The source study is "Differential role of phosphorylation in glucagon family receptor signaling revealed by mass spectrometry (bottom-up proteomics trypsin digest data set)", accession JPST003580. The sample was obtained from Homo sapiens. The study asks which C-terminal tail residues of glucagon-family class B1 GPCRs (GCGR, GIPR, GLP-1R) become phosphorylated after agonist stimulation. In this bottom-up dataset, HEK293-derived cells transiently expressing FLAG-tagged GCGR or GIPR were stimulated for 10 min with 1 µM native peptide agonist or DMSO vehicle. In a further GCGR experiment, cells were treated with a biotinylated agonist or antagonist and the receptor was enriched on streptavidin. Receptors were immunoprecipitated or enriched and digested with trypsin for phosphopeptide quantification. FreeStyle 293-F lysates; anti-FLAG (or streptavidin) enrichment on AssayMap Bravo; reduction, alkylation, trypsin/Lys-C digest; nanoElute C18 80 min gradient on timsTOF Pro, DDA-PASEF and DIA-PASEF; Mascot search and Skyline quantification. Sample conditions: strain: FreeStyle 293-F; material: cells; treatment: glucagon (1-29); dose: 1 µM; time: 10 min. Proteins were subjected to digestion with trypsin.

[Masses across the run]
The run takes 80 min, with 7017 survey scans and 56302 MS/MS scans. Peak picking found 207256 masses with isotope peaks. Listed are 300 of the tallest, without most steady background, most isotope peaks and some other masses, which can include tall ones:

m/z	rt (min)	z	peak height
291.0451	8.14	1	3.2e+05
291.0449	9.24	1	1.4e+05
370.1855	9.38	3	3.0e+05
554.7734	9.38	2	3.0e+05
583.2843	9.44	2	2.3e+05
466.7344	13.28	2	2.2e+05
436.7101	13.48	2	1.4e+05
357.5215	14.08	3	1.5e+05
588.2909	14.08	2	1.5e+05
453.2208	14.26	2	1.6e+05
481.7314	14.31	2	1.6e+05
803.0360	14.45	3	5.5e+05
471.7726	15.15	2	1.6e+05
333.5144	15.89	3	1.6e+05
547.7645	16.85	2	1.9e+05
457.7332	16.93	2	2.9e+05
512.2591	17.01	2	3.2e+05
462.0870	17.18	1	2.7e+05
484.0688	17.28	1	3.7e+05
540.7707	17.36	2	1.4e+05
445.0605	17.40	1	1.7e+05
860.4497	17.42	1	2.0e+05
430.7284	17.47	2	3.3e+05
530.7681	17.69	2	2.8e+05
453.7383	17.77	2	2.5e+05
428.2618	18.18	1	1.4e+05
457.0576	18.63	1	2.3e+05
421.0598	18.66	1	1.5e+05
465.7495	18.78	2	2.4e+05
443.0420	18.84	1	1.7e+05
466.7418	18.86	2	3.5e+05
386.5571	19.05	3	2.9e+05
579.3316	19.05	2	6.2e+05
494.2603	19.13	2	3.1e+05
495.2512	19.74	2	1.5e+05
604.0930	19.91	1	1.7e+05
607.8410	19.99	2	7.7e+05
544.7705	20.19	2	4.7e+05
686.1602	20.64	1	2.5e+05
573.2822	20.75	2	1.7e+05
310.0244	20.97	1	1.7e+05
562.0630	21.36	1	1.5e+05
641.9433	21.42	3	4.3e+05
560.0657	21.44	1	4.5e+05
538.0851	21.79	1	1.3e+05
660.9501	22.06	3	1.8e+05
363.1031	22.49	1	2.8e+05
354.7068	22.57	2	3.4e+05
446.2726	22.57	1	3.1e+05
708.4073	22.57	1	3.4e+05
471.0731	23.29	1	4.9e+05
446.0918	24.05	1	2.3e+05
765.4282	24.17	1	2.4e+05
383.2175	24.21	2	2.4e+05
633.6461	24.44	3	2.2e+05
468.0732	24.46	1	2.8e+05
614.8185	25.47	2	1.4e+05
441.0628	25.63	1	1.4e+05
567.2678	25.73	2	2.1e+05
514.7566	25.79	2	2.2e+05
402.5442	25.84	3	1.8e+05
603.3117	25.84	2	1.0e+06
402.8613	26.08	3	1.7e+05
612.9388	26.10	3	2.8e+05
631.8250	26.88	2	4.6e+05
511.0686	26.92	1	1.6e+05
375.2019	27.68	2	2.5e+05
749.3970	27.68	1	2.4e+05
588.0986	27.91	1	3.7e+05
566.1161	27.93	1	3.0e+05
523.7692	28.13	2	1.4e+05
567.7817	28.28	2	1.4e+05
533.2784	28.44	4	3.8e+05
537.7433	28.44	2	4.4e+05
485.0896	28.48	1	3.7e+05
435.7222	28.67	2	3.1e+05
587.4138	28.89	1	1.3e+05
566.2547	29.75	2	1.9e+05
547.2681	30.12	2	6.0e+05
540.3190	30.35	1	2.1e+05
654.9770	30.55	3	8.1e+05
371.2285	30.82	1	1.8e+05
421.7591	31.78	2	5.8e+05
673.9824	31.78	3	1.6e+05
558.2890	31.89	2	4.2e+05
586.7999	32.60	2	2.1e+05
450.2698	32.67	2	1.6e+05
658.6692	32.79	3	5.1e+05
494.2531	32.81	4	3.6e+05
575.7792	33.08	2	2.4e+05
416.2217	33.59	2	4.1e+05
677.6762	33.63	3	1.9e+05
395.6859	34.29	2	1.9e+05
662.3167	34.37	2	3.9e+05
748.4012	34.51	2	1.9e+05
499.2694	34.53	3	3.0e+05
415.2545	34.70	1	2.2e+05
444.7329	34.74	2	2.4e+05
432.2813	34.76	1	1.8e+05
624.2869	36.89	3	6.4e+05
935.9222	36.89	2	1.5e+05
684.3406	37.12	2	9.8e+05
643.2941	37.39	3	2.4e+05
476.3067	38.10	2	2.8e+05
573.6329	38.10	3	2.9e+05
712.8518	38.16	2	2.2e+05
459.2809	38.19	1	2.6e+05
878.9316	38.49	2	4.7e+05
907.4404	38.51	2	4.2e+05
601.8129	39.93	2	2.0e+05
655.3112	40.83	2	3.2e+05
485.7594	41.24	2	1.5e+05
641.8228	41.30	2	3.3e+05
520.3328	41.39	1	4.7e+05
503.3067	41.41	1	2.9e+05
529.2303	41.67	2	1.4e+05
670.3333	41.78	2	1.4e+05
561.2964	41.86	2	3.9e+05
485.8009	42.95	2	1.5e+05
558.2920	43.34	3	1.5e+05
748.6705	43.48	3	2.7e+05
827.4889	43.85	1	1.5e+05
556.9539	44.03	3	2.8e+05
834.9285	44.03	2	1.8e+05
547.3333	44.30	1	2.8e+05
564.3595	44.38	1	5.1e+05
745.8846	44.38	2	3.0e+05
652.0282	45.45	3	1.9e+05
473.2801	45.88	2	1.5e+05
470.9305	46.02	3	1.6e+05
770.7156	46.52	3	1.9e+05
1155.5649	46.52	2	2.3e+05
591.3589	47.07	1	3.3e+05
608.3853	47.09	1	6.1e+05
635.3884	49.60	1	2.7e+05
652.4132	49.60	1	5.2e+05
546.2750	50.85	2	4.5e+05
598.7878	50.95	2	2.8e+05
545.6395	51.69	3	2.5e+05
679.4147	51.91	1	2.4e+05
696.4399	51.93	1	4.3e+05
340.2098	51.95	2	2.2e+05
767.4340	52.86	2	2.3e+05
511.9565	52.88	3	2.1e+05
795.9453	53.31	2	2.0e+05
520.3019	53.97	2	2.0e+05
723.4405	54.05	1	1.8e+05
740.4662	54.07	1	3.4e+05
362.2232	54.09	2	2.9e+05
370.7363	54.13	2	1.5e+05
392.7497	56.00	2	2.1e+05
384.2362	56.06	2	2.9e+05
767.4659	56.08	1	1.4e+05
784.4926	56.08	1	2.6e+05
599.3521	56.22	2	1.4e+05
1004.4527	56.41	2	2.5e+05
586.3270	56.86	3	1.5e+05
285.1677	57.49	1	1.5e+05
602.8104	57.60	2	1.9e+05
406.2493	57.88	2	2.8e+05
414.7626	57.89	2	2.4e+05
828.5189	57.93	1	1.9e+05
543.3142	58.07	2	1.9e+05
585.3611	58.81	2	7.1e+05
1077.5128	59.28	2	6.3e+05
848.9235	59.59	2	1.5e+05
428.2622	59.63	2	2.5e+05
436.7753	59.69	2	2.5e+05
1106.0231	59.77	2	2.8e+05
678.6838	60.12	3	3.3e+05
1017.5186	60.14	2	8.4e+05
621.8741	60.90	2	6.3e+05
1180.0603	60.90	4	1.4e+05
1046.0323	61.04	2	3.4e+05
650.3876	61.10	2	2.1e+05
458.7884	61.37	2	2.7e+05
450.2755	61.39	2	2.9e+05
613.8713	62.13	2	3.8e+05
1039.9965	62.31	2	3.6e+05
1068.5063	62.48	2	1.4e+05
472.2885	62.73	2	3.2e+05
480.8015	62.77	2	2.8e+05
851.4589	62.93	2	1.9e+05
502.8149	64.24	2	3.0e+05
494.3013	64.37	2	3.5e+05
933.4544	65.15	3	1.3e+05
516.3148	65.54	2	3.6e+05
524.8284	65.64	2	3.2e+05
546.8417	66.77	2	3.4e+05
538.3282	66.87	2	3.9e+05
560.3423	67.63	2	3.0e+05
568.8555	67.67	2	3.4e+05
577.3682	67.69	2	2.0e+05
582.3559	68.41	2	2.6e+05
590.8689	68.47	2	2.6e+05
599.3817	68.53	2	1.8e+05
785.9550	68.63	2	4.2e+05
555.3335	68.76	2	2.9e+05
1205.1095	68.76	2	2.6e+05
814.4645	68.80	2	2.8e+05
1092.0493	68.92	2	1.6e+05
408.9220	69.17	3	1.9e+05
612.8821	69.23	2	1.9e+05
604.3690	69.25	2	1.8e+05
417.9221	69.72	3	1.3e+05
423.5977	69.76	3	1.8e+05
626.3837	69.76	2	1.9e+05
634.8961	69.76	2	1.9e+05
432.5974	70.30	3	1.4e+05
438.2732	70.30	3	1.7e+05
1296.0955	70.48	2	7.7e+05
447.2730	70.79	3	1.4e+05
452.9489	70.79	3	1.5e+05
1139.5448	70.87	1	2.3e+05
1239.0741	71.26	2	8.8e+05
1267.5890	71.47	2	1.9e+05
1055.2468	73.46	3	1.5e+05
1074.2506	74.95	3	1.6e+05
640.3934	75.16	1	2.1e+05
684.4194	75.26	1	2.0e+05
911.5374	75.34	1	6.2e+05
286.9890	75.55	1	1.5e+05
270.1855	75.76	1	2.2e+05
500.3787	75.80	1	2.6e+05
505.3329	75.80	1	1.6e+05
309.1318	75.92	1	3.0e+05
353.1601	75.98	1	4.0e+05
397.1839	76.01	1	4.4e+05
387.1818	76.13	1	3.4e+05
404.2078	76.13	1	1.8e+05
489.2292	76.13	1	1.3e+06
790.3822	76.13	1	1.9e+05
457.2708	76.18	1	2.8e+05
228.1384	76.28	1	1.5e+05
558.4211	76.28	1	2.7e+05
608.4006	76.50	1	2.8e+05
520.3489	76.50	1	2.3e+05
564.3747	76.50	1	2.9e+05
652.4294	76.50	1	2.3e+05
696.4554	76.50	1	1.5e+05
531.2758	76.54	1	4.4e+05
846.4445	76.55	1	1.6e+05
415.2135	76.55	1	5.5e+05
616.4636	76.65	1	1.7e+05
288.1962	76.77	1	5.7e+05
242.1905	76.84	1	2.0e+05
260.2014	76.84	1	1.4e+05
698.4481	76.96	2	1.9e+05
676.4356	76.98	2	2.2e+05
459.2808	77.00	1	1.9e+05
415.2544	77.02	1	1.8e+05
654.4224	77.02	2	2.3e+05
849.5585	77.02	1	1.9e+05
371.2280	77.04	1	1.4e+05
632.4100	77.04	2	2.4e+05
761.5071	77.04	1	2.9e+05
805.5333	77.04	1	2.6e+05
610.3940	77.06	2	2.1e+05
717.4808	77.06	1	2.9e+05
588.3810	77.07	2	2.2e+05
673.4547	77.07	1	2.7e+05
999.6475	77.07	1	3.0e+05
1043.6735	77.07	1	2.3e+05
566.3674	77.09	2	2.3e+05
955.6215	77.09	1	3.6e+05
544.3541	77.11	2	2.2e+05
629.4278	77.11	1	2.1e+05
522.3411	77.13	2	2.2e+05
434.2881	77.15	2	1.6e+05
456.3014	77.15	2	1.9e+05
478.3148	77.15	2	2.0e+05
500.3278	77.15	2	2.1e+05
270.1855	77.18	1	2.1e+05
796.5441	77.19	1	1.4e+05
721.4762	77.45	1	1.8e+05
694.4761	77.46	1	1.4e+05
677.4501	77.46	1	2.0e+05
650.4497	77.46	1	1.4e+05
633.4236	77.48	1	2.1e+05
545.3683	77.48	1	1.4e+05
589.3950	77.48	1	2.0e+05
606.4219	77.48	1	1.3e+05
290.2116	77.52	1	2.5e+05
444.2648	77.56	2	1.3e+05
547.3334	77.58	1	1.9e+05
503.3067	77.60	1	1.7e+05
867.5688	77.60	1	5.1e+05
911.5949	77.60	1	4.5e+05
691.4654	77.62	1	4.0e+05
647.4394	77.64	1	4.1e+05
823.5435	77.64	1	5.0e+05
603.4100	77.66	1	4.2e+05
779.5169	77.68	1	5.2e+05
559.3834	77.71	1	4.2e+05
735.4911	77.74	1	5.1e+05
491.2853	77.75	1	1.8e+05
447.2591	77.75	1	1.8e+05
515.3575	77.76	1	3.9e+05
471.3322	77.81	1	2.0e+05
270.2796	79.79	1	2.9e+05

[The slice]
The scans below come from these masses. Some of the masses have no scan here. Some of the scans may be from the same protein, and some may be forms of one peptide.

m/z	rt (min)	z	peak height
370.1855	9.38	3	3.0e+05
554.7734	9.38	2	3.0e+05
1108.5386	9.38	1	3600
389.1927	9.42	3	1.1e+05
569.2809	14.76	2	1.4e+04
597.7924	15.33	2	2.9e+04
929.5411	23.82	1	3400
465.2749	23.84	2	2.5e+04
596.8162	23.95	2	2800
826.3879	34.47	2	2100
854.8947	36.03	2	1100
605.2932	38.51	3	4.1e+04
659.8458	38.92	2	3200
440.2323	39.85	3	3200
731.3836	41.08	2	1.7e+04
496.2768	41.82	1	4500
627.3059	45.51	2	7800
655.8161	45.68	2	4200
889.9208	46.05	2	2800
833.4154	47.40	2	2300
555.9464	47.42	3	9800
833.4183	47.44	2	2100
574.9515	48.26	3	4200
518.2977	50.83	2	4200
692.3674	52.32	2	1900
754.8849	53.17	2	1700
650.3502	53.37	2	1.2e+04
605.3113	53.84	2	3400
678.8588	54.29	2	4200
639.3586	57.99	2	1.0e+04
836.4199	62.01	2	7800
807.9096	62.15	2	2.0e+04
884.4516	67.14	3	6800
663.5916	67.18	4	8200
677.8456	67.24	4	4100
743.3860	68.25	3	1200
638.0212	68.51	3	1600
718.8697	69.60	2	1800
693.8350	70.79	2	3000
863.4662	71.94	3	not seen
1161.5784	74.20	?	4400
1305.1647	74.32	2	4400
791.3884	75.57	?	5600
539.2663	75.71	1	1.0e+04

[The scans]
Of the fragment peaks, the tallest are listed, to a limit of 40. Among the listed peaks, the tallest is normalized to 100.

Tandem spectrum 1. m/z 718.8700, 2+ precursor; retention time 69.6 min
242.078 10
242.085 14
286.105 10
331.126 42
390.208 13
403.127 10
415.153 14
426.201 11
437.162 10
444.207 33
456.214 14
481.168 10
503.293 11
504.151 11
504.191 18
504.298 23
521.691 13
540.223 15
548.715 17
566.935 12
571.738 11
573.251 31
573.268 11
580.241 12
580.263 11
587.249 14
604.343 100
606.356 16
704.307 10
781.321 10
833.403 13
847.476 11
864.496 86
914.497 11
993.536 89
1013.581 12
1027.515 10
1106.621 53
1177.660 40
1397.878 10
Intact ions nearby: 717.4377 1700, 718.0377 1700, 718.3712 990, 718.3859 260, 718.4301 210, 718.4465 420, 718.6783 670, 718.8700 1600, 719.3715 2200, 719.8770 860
Best hit: SDQLEMHHAKIK (0.90)
Peak annotations:
864.496  y7
993.536  y8 +E
1106.621  y9 +L
331.126  b3 +SDQ
444.207  b4 +L
573.251  b5 +E
847.476  y7-NH3
426.201  b4-H2O
580.263  b10-H2O++

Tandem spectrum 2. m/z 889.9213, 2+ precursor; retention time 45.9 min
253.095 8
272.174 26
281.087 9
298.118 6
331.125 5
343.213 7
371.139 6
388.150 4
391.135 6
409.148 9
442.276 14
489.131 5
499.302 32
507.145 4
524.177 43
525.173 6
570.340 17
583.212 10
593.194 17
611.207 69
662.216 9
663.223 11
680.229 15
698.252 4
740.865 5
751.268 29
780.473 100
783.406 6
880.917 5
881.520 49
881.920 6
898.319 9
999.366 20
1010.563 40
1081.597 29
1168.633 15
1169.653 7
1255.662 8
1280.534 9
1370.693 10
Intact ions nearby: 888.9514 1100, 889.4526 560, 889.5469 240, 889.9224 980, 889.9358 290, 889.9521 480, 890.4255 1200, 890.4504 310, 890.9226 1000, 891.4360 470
Best hit: not identified

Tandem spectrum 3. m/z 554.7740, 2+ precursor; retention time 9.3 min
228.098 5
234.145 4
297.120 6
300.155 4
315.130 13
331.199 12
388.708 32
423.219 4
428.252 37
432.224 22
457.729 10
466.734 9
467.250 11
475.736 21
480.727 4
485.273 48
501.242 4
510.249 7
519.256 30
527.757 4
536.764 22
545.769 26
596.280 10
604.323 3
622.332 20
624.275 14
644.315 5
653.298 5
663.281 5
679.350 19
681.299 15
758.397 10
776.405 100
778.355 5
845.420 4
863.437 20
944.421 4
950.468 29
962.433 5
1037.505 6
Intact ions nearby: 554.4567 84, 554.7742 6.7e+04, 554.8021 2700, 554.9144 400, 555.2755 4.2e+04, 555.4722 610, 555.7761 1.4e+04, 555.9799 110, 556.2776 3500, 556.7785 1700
Best hit: ASSSPGHGPPSK (0.99)
Peak annotations:
234.145  y2 +SK
331.199  y3 +P
428.252  y4 +P
485.273  y5 +G
622.332  y6 +H
679.350  y7 +G
776.405  y8 +P
388.708  y8++
863.437  y9 +S
432.224  y9++
950.468  y10 +S
475.736  y10++
1037.505  y11 +S
519.256  y11++
624.275  b7
681.299  b8 +G
778.355  b9 +P
962.433  b11 +PS
604.323  y6-H2O
758.397  y8-H2O
845.420  y9-H2O
423.219  y9-H2O++
466.734  y10-H2O++
510.249  y11-H2O++
228.098  b3-H2O
315.130  b4-H2O
663.281  b8-H2O
944.421  b11-H2O
596.280  a7
653.298  a8
545.769  precursor-H2O++

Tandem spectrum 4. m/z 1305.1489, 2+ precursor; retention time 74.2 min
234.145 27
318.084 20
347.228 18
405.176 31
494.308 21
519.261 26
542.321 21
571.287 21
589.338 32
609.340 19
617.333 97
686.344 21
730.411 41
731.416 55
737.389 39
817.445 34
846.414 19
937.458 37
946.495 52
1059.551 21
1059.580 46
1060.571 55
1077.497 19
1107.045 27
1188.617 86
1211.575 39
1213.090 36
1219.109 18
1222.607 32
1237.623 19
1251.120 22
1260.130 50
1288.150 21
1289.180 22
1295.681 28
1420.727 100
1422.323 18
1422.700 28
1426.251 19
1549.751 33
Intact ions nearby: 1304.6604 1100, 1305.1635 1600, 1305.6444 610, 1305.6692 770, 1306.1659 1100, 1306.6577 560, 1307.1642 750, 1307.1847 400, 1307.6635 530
Best hit: IFEQVLSELEPLC[+57.0215]LAEQDFISK via the M+1 peak (0.80) / anything else (0.20)
Peak annotations:
234.145  y2 +SK
347.228  y3 +I
737.389  y6 +QDF
937.458  y8 +AE
1420.727  y12
1549.751  y13 +E
617.333  b5
730.411  b6 +L
817.445  b7 +S
946.495  b8 +E
1059.580  b9 +L
1188.617  b10 +E
589.338  a5
1295.681  precursor-H2O++
405.176  int. FEQ
731.416  b6 isotope

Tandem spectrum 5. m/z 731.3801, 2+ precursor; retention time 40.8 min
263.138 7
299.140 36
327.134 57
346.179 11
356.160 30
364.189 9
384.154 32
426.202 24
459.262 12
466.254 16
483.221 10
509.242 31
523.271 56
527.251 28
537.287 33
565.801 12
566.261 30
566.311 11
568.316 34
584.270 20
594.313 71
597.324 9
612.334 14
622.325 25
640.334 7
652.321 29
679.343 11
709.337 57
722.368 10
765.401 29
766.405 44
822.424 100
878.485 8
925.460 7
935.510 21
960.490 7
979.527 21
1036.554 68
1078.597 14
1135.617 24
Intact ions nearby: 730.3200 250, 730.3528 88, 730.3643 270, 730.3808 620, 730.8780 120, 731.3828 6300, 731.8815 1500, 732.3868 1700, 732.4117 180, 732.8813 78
Best hit: YYVTIIDAPGH[+57.0215]R (0.55) / YYVTIID[+57.0215]APGHR (0.15) / anything else (0.30)
Peak annotations (best match):
523.271  y4
594.313  y5 +A
709.337  y6 +D
822.424  y7 +I
935.510  y8 +I
1135.617  y10 +VT
568.316  y10++
327.134  b2 +YY
426.202  b3 +V
527.251  b4 +T
640.334  b5 +I
509.242  b4-H2O
622.325  b5-H2O
299.140  a2
722.368  precursor-H2O++
263.138  int. YV
346.179  int. YVT-H2O
364.189  int. YVT

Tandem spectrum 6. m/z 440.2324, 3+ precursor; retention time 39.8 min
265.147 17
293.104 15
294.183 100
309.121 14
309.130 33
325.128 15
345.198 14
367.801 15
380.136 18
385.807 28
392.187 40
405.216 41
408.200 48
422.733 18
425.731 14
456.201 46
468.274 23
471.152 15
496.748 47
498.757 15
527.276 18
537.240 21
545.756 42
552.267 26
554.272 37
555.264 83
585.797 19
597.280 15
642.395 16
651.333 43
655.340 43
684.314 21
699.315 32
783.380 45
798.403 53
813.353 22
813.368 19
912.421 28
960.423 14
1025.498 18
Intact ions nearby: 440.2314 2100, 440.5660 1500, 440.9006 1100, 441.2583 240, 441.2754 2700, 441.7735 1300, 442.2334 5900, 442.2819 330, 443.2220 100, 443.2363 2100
Best hit: LVNH[+57.0215]FVEEFK (0.75) / [+57.0215]-LVNHFVEEFK (0.10)
Peak annotations (best match):
294.183  y2 +FK
552.267  y4 +EE
651.333  y5 +V
798.403  y6 +F
496.748  y7++ +H[+57.0215]
1025.498  b8
405.216  y3-H2O
408.200  int. VNH[+57.0215]
456.201  int. NH[+57.0215]F
555.264  int. VNH[+57.0215]F

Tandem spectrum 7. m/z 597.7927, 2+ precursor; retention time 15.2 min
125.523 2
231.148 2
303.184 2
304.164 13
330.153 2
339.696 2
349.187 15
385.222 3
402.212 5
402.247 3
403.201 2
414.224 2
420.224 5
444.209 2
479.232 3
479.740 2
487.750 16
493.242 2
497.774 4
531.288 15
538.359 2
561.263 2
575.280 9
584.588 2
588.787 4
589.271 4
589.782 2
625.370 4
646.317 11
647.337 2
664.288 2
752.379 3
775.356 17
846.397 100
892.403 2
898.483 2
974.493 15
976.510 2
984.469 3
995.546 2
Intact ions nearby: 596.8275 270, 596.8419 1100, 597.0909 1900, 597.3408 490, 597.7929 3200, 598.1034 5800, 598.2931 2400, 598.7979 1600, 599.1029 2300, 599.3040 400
Best hit: [+57.0215]-YKAEDEVQR (0.80) / anything else (0.20)
Peak annotations:
402.247  y3 +VQR
531.288  y4 +E
646.317  y5 +D
775.356  y6 +E
846.397  y7 +A
974.493  y8 +K
487.750  y8++
349.187  b2 +[+57.0215]-YK
420.224  b3 +A
664.288  b5 +ED
892.403  b7 +EV
385.222  y3-NH3
479.232  y8-NH3++
402.212  b3-H2O
403.201  b3-NH3
588.787  precursor-H2O++
589.271  precursor-NH3++
444.209  int. KAED

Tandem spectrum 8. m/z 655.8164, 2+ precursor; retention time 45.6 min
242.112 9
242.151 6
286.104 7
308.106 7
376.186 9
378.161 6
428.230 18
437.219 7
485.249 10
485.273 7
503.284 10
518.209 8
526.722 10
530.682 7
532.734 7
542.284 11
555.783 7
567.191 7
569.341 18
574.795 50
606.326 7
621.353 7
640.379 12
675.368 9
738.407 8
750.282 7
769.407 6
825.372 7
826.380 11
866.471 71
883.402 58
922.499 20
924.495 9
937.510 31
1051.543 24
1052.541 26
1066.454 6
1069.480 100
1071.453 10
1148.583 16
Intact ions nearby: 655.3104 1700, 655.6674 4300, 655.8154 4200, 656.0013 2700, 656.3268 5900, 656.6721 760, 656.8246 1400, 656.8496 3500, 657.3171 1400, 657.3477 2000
Best hit: [+57.0215]-AIWGYC[+57.0215]DQLK (0.40) / anything else (0.60)
Peak annotations:
503.284  y4
826.380  y6 +YC[+57.0215]
883.402  y7 +G
1069.480  y8 +W
242.151  b2 +[+57.0215]-AI
428.230  b3 +W
485.249  b4 +G
485.273  y4-H2O
567.191  int. YC[+57.0215]DQ

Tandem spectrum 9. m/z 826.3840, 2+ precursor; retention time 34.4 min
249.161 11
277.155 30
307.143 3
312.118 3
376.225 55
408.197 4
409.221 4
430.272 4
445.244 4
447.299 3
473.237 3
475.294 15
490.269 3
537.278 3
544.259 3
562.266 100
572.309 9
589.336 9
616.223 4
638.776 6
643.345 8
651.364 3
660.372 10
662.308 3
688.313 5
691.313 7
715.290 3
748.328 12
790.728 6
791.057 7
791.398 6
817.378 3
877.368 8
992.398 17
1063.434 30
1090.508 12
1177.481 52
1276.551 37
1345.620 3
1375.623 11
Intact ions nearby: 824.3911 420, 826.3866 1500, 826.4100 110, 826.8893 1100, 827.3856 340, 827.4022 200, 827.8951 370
Best hit: YLVVNADEGEPGTC[+57.0215]K (0.99)
Peak annotations:
307.143  y2 +C[+57.0215]K
408.197  y3 +T
562.266  y5 +PG
691.313  y6 +E
748.328  y7 +G
877.368  y8 +E
992.398  y9 +D
1063.434  y10 +A
1177.481  y11 +N
1276.551  y12 +V
638.776  y12++
1375.623  y13 +V
688.313  y13++
277.155  b2 +YL
376.225  b3 +V
475.294  b4 +V
589.336  b5 +N
660.372  b6 +A
1090.508  b10
1345.620  b13 +PGT
544.259  y5-H2O
572.309  b5-NH3
643.345  b6-NH3
249.161  a2
447.299  a4
817.378  precursor-H2O++

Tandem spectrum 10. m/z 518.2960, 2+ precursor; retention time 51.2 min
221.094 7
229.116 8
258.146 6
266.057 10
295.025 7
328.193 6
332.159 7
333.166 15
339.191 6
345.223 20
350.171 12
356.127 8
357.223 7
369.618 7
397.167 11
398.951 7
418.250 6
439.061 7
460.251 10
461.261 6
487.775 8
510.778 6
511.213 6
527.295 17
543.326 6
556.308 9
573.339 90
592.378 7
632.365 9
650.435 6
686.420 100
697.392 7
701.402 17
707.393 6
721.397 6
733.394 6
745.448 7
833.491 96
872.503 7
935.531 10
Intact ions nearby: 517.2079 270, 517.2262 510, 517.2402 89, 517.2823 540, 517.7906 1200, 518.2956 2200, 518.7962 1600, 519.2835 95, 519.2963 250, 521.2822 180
Best hit: TTFLLDAVR (0.99)
Peak annotations:
345.223  y3 +AVR
460.251  y4 +D
573.339  y5 +L
686.420  y6 +L
833.491  y7 +F
350.171  b3 +TTF
328.193  y3-NH3
556.308  y5-NH3
332.159  b3-H2O
229.116  int. LD

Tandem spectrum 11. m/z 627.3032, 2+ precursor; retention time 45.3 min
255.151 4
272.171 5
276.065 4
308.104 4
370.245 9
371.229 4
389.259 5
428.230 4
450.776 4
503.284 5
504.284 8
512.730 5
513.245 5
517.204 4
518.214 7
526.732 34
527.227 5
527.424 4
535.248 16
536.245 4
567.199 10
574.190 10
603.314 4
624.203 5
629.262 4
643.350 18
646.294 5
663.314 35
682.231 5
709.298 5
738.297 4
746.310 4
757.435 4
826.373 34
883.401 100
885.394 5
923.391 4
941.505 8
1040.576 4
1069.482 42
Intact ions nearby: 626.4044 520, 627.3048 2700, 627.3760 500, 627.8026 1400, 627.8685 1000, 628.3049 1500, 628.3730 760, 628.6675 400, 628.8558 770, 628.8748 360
Best hit: AIWGYC[+57.0215]DQLK (0.99)
Peak annotations:
503.284  y4
663.314  y5 +C[+57.0215]
826.373  y6 +Y
883.401  y7 +G
1069.482  y8 +W
535.248  y8++
428.230  b4
370.245  y3-H2O
371.229  y3-NH3
646.294  y5-NH3
526.732  y8-NH3++
276.065  int. C[+57.0215]D

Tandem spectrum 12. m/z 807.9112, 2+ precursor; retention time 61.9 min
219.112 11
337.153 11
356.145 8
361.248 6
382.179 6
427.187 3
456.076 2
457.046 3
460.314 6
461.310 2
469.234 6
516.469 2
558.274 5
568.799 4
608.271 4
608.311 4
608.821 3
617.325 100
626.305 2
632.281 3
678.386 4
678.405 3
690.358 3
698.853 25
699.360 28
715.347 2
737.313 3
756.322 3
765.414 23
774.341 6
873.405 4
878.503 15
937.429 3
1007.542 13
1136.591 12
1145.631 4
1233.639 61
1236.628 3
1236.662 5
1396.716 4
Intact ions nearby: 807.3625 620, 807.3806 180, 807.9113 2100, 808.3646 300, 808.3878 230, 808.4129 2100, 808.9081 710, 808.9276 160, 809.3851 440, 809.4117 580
Best hit: AFYPEEISSMVLTK (0.99)
Peak annotations:
361.248  y3 +LTK
460.314  y4 +V
678.386  y6 +SM
765.414  y7 +S
878.503  y8 +I
1007.542  y9 +E
1136.591  y10 +E
568.799  y10++
1233.639  y11 +P
617.325  y11++
1396.716  y12 +Y
698.853  y12++
219.112  b2 +AF
382.179  b3 +Y
608.271  b5 +PE
737.313  b6 +E
937.429  b8 +IS
608.311  y11-H2O++
356.145  int. PEE
699.360  y12++ isotope

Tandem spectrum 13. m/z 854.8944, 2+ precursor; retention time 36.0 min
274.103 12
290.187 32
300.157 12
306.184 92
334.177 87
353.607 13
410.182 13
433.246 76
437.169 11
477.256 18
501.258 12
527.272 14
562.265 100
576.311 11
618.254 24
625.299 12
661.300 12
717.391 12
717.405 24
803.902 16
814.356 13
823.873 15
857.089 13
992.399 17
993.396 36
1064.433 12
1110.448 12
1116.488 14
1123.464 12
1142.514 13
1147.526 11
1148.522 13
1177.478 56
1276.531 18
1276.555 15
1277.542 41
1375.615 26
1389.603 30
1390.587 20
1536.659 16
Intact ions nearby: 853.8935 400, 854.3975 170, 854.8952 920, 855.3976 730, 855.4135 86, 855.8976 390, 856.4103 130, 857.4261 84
Best hit: [+57.0215]-YLVVNADEGEPGTC[+57.0215]K (0.40) / anything else (0.60)
Peak annotations:
562.265  y5
992.399  y9
1177.478  y11 +NA
1276.555  y12 +V
1375.615  y13 +V
334.177  b2 +[+57.0215]-YL
433.246  b3 +V
717.391  b6 +VNA
1147.526  b10
306.184  a2
1148.522  b10 isotope

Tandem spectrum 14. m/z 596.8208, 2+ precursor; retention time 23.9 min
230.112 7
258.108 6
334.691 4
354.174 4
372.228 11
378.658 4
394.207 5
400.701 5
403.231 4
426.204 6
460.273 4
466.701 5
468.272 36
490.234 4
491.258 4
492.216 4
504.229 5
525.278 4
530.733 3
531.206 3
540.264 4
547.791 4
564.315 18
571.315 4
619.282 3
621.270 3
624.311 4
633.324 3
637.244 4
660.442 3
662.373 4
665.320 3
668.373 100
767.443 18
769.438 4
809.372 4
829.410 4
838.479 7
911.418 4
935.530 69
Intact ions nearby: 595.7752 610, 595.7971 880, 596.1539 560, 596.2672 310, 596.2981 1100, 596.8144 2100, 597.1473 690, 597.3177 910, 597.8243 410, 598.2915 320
Best hit: [+57.0215]-AEPAVPQAPQK (0.65) / AE[+57.0215]PAVPQAPQK (0.05) / anything else (0.30)
Peak annotations (best match):
372.228  y3 +PQK
571.315  y5 +QA
668.373  y6 +P
334.691  y6++
767.443  y7 +V
838.479  y8 +A
935.530  y9 +P
468.272  y9++
258.108  b2 +[+57.0215]-AE
426.204  b4 +PA
230.112  a2
394.207  int. PQAP
564.315  int. PAVPQA

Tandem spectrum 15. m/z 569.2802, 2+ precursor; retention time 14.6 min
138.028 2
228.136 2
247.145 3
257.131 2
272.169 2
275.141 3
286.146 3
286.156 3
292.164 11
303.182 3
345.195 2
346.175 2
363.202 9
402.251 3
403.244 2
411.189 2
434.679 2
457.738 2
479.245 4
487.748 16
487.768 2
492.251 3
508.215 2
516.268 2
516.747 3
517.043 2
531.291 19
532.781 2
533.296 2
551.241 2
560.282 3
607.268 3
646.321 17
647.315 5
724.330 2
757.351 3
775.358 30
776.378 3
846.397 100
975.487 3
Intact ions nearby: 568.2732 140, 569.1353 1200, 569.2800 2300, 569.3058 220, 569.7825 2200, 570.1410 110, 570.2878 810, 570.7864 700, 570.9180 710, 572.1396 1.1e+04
Best hit: YKAEDEVQR (0.99)
Peak annotations:
303.182  y2 +QR
402.251  y3 +V
531.291  y4 +E
646.321  y5 +D
775.358  y6 +E
846.397  y7 +A
487.748  y8++ +K
292.164  b2 +YK
363.202  b3 +A
492.251  b4 +E
607.268  b5 +D
286.146  y2-NH3
757.351  y6-H2O
479.245  y8-NH3++
275.141  b2-NH3
345.195  b3-H2O
346.175  b3-NH3
560.282  precursor-H2O++
228.136  int. VQ

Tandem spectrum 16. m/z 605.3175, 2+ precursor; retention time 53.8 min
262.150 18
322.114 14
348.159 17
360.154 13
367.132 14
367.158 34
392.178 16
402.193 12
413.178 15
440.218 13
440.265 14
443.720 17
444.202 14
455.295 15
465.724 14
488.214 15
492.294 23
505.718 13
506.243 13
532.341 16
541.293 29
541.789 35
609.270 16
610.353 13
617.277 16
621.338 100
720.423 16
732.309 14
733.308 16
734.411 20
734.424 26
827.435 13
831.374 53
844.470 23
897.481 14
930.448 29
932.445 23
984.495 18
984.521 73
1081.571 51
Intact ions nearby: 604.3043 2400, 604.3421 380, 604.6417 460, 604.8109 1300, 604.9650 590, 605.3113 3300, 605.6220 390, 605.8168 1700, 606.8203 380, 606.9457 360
Best hit: [+57.0215]-APSYIEIFGR (0.85) / anything else (0.15)
Peak annotations:
492.294  y4
621.338  y5 +E
734.424  y6 +I
897.481  y7 +Y
984.521  y8 +S
1081.571  y9 +P
541.293  y9++
348.159  int. PSY

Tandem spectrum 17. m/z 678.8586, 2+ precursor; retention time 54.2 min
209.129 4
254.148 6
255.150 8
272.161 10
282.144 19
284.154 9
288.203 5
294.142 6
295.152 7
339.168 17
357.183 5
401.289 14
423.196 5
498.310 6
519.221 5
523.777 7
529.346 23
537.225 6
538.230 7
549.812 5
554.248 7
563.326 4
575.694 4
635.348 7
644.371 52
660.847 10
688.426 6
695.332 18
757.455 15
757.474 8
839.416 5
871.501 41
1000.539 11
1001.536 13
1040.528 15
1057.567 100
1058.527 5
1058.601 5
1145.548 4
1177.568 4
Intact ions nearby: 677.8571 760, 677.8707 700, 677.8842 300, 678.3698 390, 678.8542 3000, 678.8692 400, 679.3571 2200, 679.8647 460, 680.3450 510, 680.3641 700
Best hit: [+57.0215]-ELGENLDQILR (0.50) / E[+57.0215]LGENLDQILR (0.15) / anything else (0.35)
Peak annotations (best match):
288.203  y2 +LR
401.289  y3 +I
529.346  y4 +Q
644.371  y5 +D
757.455  y6 +L
871.501  y7 +N
1000.539  y8 +E
1057.567  y9 +G
357.183  b3 +[+57.0215]-ELG
1040.528  y9-NH3
282.144  b2-H2O
339.168  b3-H2O
695.332  b6-H2O
272.161  a2
1001.536  y8 isotope

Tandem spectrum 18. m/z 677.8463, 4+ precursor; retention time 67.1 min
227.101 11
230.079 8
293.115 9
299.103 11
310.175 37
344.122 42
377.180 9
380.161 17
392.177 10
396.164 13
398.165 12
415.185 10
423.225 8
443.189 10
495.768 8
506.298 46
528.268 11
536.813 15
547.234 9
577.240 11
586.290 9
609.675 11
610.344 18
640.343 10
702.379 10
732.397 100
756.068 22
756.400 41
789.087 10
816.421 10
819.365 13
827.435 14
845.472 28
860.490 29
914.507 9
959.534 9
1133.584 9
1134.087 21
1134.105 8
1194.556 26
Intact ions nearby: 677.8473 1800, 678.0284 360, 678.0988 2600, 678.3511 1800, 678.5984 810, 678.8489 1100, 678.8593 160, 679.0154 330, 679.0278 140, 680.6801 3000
Best hit: [+57.0215]-GDNVYEFHLEFLDLVKPEPVYK (0.35) / anything else (0.65)
Peak annotations:
310.175  y2 +YK
506.298  y4 +PV
732.397  y6 +PE
860.490  y7 +K
536.813  y9++ +LV
845.472  y14++
609.675  y15+++ +H
1133.584  y18++ +YEF
756.068  y18+++
789.087  y19+++ +V
230.079  b2 +[+57.0215]-GD
344.122  b3 +N
443.189  b4 +V
227.101  int. PE
293.115  int. YE
377.180  int. NVY
423.225  int. PEPV
577.240  int. YEFH
586.290  int. PEPVY
756.400  y18+++ isotope
1134.087  y18++ isotope

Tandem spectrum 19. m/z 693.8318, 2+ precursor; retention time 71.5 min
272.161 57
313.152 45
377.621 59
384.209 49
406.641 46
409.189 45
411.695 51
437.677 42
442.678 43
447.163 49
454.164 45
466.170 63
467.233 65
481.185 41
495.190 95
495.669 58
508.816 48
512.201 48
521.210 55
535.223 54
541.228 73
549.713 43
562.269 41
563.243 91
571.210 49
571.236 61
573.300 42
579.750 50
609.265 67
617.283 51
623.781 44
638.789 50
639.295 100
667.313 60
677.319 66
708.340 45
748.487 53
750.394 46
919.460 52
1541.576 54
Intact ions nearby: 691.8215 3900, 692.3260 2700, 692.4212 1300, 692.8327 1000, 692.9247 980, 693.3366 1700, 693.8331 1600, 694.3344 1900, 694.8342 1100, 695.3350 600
Best hit: no reliable match

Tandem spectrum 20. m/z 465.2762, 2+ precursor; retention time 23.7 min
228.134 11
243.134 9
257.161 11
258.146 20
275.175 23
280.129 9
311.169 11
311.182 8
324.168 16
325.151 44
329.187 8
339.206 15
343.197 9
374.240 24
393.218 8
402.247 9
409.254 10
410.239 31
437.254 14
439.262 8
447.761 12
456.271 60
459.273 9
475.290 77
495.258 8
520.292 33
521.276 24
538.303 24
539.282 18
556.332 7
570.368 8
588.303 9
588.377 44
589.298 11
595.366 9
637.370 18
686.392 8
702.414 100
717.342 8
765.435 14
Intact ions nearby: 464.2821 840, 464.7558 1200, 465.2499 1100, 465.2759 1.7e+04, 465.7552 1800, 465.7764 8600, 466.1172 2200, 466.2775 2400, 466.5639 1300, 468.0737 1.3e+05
Best hit: QVNITVQK (0.99)
Peak annotations:
275.175  y2 +QK
374.240  y3 +V
475.290  y4 +T
588.377  y5 +I
702.414  y6 +N
228.134  b2 +QV
257.161  y2-H2O
258.146  y2-NH3
570.368  y5-H2O
343.197  y6-NH3++
324.168  b3-H2O
325.151  b3-NH3
437.254  b4-H2O
538.303  b5-H2O
539.282  b5-NH3
637.370  b6-H2O
765.435  b7-H2O
456.271  precursor-H2O++

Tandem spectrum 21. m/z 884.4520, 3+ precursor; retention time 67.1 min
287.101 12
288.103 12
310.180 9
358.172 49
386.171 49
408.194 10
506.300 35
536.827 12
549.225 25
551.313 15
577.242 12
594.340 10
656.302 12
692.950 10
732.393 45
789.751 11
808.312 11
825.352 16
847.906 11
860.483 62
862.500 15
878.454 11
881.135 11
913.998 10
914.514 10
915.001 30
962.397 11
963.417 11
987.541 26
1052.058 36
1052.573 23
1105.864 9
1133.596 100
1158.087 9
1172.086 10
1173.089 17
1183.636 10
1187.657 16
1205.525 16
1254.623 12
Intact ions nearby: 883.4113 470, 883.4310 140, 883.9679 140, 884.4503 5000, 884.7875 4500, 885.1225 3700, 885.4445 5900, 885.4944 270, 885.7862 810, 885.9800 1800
Best hit: GDNVYEFHLEFLDLVKPEPVYK (0.99)
Peak annotations:
310.180  y2 +YK
506.300  y4 +PV
732.393  y6 +PE
860.483  y7 +K
536.827  y9++ +LV
1187.657  y10 +D
594.340  y10++
913.998  y15++
987.541  y16++ +F
1052.058  y17++ +E
1133.596  y18++ +Y
287.101  b3 +GDN
386.171  b4 +V
549.225  b5 +Y
825.352  b7 +EF
962.397  b8 +H
808.312  b7-NH3
358.172  a4
878.454  precursor-H2O+++
577.242  int. YEFH

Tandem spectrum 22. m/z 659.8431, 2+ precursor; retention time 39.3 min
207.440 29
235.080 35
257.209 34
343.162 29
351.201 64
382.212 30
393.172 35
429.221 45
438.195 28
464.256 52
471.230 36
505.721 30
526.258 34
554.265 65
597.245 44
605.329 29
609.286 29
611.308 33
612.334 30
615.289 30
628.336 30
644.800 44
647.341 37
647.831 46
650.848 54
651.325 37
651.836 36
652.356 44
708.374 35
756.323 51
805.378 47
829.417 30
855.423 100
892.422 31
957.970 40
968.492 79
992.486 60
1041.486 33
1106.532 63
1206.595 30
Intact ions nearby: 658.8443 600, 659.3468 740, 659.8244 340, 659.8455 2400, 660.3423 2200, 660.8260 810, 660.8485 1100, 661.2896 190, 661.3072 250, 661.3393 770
Best hit: none found

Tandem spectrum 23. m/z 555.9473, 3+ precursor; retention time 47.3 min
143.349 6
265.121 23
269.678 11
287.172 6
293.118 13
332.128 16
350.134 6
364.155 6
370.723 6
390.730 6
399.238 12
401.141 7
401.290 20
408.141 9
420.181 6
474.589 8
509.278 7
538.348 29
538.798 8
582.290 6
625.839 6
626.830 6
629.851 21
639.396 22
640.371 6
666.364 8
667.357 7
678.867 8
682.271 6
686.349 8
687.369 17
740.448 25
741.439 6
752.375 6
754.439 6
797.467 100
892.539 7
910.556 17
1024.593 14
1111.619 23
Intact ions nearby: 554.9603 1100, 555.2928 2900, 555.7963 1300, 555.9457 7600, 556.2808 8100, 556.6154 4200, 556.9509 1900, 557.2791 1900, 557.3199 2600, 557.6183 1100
Best hit: YEDFSNLGTTHLLR (0.99)
Peak annotations:
401.290  y3 +LLR
538.348  y4 +H
269.678  y4++
639.396  y5 +T
740.448  y6 +T
370.723  y6++
797.467  y7 +G
399.238  y7++
910.556  y8 +L
1024.593  y9 +N
1111.619  y10 +S
629.851  y11++ +F
687.369  y12++ +D
293.118  b2 +YE
408.141  b3 +D
892.539  y8-H2O
265.121  a2
332.128  int. DFS-H2O
350.134  int. DFS

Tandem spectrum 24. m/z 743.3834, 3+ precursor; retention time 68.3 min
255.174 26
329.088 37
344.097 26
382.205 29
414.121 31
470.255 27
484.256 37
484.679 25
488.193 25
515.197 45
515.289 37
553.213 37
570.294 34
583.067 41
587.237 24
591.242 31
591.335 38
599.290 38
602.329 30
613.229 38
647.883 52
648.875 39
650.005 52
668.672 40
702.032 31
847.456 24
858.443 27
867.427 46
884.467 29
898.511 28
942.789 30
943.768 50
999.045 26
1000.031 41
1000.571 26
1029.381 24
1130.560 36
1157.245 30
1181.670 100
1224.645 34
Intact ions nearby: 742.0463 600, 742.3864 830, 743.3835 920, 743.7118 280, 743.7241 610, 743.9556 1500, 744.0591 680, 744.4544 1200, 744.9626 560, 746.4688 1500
Best hit: AC[+57.0215]DSVTSNVLPLLLEQFH[+57.0215]K (0.35) / anything else (0.65)
Peak annotations:
858.443  y6
1181.670  y9 +PLL
591.335  y9++
647.883  y10++ +L
999.045  y17++
470.255  y3-H2O
599.290  y4-NH3
329.088  b3-H2O
515.197  b5-H2O

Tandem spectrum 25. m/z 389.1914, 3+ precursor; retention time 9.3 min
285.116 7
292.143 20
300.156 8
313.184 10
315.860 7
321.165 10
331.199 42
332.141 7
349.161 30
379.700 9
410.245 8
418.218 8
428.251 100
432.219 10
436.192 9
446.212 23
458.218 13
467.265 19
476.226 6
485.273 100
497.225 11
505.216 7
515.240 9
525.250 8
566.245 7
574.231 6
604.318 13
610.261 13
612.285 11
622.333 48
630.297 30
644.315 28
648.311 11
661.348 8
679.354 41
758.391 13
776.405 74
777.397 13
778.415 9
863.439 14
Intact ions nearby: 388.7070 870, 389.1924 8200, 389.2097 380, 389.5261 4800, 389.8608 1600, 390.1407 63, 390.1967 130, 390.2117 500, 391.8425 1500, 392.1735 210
Compared with scan 3, the neutral mass is about 57.02 Da heavier. Shared peaks include scan 3's y3, y4, y5, y6, y7, y8, y9 and y9++.
Best hit: [+57.0215]-ASSSPGHGPPSK (0.75) / anything else (0.25)
Peak annotations:
331.199  y3 +PSK
428.251  y4 +P
485.273  y5 +G
622.333  y6 +H
679.354  y7 +G
776.405  y8 +P
863.439  y9 +S
432.219  y9++
313.184  y3-H2O
410.245  y4-H2O
467.265  y5-H2O
604.318  y6-H2O
661.348  y7-H2O
758.391  y8-H2O
379.700  y8-H2O++
292.143  int. PGH
349.161  int. PGHG
446.212  int. PGHGP

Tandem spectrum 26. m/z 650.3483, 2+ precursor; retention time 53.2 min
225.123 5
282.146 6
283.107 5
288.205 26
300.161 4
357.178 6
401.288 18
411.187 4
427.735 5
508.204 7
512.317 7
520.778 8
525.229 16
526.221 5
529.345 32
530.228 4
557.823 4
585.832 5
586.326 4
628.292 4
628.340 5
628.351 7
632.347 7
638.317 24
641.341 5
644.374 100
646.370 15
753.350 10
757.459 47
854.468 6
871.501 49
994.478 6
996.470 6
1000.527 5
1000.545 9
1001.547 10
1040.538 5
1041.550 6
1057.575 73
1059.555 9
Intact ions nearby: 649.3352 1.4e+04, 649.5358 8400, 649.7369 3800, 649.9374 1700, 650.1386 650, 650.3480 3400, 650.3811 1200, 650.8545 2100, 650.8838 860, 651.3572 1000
Best hit: ELGENLDQILR (0.99)
Peak annotations:
288.205  y2 +LR
401.288  y3 +I
529.345  y4 +Q
644.374  y5 +D
757.459  y6 +L
871.501  y7 +N
1000.545  y8 +E
1057.575  y9 +G
585.832  y10++ +L
300.161  b3 +ELG
512.317  y4-NH3
854.468  y7-NH3
427.735  y7-NH3++
1040.538  y9-NH3
520.778  y9-NH3++
225.123  b2-H2O
282.146  b3-H2O
411.187  b4-H2O
525.229  b5-H2O
526.221  b5-NH3
638.317  b6-H2O
753.350  b7-H2O
994.478  b9-H2O
641.341  precursor-H2O++
357.178  int. ENL
1001.547  y8 isotope
1041.550  y9-NH3 isotope

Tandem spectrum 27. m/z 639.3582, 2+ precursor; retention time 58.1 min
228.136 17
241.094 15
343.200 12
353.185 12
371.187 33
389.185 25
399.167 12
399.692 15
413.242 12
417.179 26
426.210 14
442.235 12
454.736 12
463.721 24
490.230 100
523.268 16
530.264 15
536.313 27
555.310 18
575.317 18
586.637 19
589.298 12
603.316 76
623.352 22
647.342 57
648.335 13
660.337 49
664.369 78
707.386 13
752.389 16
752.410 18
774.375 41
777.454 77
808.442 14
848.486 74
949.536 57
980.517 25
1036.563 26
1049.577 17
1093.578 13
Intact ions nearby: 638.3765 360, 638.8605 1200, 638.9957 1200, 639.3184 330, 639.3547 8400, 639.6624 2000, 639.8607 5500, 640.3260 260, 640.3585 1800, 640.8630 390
Best hit: LALDLEIATYR (0.80) / anything else (0.20)
Peak annotations:
623.352  y5
752.389  y6 +E
980.517  y8 +DL
1093.578  y9 +L
413.242  b4

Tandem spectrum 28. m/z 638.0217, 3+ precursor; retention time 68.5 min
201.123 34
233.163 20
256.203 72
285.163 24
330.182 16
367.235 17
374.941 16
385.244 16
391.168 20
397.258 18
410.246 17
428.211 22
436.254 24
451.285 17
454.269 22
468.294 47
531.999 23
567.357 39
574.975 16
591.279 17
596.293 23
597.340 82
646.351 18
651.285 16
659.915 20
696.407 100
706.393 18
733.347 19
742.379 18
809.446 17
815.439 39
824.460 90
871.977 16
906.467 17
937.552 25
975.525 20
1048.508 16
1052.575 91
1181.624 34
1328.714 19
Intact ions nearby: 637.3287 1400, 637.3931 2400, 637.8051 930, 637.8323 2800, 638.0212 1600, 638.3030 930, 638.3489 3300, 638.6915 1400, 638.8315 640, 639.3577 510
Best hit: [+57.0215]-LLTSLFQDLQVEALHK (0.75) / anything else (0.25)
Peak annotations:
397.258  y3 +LHK
468.294  y4 +A
597.340  y5 +E
696.407  y6 +V
824.460  y7 +Q
937.552  y8 +L
1052.575  y9 +D
385.244  b3 +[+57.0215]-LLT
975.525  b8
367.235  b3-H2O
454.269  b4-H2O
567.357  b5-H2O
256.203  a2
201.123  int. SL

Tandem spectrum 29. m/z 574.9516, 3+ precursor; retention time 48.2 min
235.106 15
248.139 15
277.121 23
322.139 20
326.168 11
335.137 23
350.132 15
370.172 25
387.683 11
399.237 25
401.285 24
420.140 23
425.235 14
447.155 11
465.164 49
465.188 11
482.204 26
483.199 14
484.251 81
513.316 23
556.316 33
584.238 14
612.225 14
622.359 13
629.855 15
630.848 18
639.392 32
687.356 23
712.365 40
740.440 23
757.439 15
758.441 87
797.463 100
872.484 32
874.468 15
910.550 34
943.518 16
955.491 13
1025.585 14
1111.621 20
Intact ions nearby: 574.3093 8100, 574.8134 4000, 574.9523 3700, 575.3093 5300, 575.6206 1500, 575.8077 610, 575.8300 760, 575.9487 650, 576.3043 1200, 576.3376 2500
Relative to scan 23, the neutral mass is about 57.01 Da heavier. The peaks in common include that scan's y5, y6, y7, y7++, y8, y10, y11++ and y12++. Shifted by that mass: scan 23's b2 to 350.132, b3 to 465.164.
Best hit: [+57.0215]-YEDFSNLGTTHLLR (0.70) / anything else (0.30)
Peak annotations:
401.285  y3 +LLR
639.392  y5 +TH
740.440  y6 +T
797.463  y7 +G
399.237  y7++
910.550  y8 +L
1111.621  y10 +SN
556.316  y10++
629.855  y11++ +F
687.356  y12++ +D
350.132  b2 +[+57.0215]-YE
465.164  b3 +D
612.225  b4 +F
622.359  y5-NH3
447.155  b3-H2O
322.139  a2
584.238  a4
235.106  int. FS

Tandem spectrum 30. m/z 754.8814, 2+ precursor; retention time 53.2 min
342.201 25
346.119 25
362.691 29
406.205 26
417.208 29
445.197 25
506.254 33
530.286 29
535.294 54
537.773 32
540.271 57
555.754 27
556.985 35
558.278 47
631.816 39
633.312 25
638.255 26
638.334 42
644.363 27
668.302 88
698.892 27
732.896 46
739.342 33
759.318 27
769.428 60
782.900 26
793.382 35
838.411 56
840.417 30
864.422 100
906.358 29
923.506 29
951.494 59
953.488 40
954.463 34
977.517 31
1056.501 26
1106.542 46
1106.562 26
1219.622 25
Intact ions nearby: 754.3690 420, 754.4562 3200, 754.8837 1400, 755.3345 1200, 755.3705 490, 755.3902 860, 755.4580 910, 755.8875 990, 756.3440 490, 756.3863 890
Best hit: VETDIIVADFSSGR (0.90)
Peak annotations:
406.205  y4
668.302  y6 +DF
739.342  y7 +A
838.411  y8 +V
951.494  y9 +I
445.197  b4
558.278  b5 +I
540.271  b5-H2O
530.286  a5

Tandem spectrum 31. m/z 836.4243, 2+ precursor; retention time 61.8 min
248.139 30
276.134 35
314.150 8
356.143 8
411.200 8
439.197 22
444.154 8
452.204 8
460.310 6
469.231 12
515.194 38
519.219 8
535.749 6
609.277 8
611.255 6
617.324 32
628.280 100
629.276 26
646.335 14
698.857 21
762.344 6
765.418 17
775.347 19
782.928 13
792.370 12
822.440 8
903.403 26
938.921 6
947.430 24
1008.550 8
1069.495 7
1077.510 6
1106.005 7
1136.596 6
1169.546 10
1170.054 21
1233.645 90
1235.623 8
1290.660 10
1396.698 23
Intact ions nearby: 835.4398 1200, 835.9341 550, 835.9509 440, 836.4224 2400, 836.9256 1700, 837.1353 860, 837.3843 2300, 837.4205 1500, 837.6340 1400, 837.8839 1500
Best hit: unidentified

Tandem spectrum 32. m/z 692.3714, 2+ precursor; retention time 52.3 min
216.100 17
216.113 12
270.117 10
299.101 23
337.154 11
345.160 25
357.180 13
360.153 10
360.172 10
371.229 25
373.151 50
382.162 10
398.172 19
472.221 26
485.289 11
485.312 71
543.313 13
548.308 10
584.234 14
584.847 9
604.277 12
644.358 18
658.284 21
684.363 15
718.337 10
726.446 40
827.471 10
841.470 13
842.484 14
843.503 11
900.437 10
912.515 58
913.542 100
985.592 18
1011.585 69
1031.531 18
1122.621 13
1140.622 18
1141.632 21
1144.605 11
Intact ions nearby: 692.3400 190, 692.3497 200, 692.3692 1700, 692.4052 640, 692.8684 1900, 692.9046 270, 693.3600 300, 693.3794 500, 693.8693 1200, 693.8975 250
Best hit: [+57.0215]-WEVADLQPQLK (0.90)
Peak annotations:
485.312  y4
726.446  y6 +LQ
841.470  y7 +D
912.515  y8 +A
1011.585  y9 +V
1140.622  y10 +E
373.151  b2 +[+57.0215]-WE
472.221  b3 +V
658.284  b5 +AD
371.229  y3-NH3
1122.621  y10-H2O
216.113  a1
345.160  a2
357.180  int. DLQ
1141.632  y10 isotope

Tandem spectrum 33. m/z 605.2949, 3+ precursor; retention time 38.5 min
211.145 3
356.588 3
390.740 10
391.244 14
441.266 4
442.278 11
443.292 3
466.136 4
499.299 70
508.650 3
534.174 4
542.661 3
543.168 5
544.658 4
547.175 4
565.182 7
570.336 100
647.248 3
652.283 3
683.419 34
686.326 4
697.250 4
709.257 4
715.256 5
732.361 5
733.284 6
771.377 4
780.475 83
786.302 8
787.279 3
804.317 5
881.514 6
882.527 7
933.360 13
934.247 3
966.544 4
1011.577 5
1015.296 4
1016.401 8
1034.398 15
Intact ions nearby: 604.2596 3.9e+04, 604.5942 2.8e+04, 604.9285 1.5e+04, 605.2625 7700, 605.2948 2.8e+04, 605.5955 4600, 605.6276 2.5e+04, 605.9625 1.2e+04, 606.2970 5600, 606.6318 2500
Best hit: [+57.0215]-GGGSQDSSAETPLAGGLPR (0.35) / anything else (0.65)
Peak annotations:
442.278  y4
499.299  y5 +G
570.336  y6 +A
683.419  y7 +L
780.475  y8 +P
390.740  y8++
881.514  y9 +T
441.266  y9++
733.284  b8
804.317  b9 +A
933.360  b10 +E
1034.398  b11 +T
715.256  b8-H2O
786.302  b9-H2O
787.279  b9-NH3
1016.401  b11-H2O
211.145  int. PL

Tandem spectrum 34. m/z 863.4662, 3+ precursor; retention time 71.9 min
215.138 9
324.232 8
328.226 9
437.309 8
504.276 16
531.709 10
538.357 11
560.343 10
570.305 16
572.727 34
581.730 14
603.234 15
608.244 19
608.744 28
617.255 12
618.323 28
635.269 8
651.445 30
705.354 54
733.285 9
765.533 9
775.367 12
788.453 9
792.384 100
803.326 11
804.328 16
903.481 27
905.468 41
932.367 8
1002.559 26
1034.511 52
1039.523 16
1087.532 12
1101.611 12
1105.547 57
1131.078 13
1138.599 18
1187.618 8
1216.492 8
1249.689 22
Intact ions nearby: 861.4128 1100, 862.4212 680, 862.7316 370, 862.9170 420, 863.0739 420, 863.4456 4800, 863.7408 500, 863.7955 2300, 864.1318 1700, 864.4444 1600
Best hit: TLLPLLLESSTESVAEISSNSLER (0.90)
Peak annotations:
504.276  y4
618.323  y5 +N
705.354  y6 +S
792.384  y7 +S
905.468  y8 +I
1034.511  y9 +E
1105.547  y10 +A
1131.078  y21++
1187.618  y22++ +L
215.138  b2 +TL
328.226  b3 +L
538.357  b5 +PL
651.445  b6 +L
775.367  y7-NH3
1087.532  y10-H2O
437.309  int. LLPL

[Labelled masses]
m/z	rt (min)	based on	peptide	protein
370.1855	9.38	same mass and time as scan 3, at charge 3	ASSSPGHGPPSK	GCGR
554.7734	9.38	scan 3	ASSSPGHGPPSK	GCGR
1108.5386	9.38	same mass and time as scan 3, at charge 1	ASSSPGHGPPSK	GCGR
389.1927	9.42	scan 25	[+57.0215]-ASSSPGHGPPSK (uncertain)	GCGR, if the peptide is right
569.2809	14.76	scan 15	YKAEDEVQR	HSPA1A (or a close relative)
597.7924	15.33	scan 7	[+57.0215]-YKAEDEVQR (uncertain)	HSPA1A (or a close relative), if the peptide is right
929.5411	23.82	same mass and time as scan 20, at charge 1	QVNITVQK	HACD3
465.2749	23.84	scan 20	QVNITVQK	HACD3
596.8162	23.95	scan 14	[+57.0215]-AEPAVPQAPQK (uncertain)	MYL6B, if the peptide is right
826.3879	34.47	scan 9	YLVVNADEGEPGTC[+57.0215]K	NDUFV1
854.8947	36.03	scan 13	[+57.0215]-YLVVNADEGEPGTC[+57.0215]K (only a guess)	NDUFV1, if the peptide is right
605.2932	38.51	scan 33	[+57.0215]-GGGSQDSSAETPLAGGLPR (only a guess)	GCGR, if the peptide is right
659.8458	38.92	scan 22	not assigned	-
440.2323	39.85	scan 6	LVNH[+57.0215]FVEEFK (site uncertain)	HSPA1A
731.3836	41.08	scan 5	YYVTIIDAPGH[+57.0215]R (uncertain)	EEF1A1 (or a close relative), if the peptide is right
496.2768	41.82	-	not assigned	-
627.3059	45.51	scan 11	AIWGYC[+57.0215]DQLK	IPO9
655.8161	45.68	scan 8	[+57.0215]-AIWGYC[+57.0215]DQLK (only a guess)	IPO9, if the peptide is right
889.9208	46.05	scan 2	not assigned	-
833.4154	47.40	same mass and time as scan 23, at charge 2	YEDFSNLGTTHLLR	UQCRC2
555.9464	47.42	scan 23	YEDFSNLGTTHLLR	UQCRC2
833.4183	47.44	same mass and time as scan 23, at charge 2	YEDFSNLGTTHLLR	UQCRC2
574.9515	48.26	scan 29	[+57.0215]-YEDFSNLGTTHLLR (uncertain)	UQCRC2, if the peptide is right
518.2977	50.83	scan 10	TTFLLDAVR	RANBP6
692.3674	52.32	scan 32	[+57.0215]-WEVADLQPQLK	UQCRC2
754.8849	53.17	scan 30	VETDIIVADFSSGR	HSDL1
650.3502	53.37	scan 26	ELGENLDQILR	IPO9
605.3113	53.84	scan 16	[+57.0215]-APSYIEIFGR	UBR4
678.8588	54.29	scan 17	[+57.0215]-ELGENLDQILR (uncertain)	IPO9, if the peptide is right
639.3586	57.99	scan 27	LALDLEIATYR (uncertain)	KRT1 (or a close relative), a contaminant, if the peptide is right
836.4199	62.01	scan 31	not assigned	-
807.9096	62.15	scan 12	AFYPEEISSMVLTK	HSPA1A (or a close relative)
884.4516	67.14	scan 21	GDNVYEFHLEFLDLVKPEPVYK	HACD3
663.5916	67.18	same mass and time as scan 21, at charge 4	GDNVYEFHLEFLDLVKPEPVYK	HACD3
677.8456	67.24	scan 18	[+57.0215]-GDNVYEFHLEFLDLVKPEPVYK (only a guess)	HACD3, if the peptide is right
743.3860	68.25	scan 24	AC[+57.0215]DSVTSNVLPLLLEQFH[+57.0215]K (only a guess)	MMS19, if the peptide is right
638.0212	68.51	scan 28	[+57.0215]-LLTSLFQDLQVEALHK (uncertain)	UBR4, if the peptide is right
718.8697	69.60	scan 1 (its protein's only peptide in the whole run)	SDQLEMHHAKIK	CCDC186 (rests on one peptide)
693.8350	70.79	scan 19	not assigned	-
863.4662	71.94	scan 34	TLLPLLLESSTESVAEISSNSLER	UBR4
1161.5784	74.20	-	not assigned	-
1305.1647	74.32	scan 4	IFEQVLSELEPLC[+57.0215]LAEQDFISK via the M+1 peak (uncertain)	EXOC1, if the peptide is right
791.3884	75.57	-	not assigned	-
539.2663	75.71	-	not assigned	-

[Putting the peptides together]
- Scans 6, 12 and 15: 3 peptides of Heat shock 70 kDa protein 1A (HSPA1A, P0DMV8). These scans cover residues 113-126, 237-246 and 525-533 of its 641 residues. 2 of the peptides could also come from a close relative. Scan 7 may belong here too.
- Scans 11 and 26: 2 peptides of Importin-9 (IPO9, Q96P70). These scans cover residues 540-549 and 777-787 of its 1041 residues. Scans 8 and 17 may belong here too.
- Scans 16 and 34: 2 peptides of E3 ubiquitin-protein ligase UBR4 (UBR4, Q5T4S7). These scans cover residues 1313-1336 and 2364-2373 of its 5183 residues. Scan 28 may belong here too.
- Scans 20 and 21: 2 peptides of Very-long-chain (3R)-3-hydroxyacyl-CoA dehydratase 3 (HACD3, Q9P035). These scans cover residues 51-72 and 77-84 of its 362 residues. Scan 18 may belong here too.
- Scans 23 and 32: 2 peptides of Cytochrome b-c1 complex subunit 2, mitochondrial (UQCRC2, P22695). These scans cover residues 71-84 and 149-159 of its 453 residues. Scan 29 may belong here too.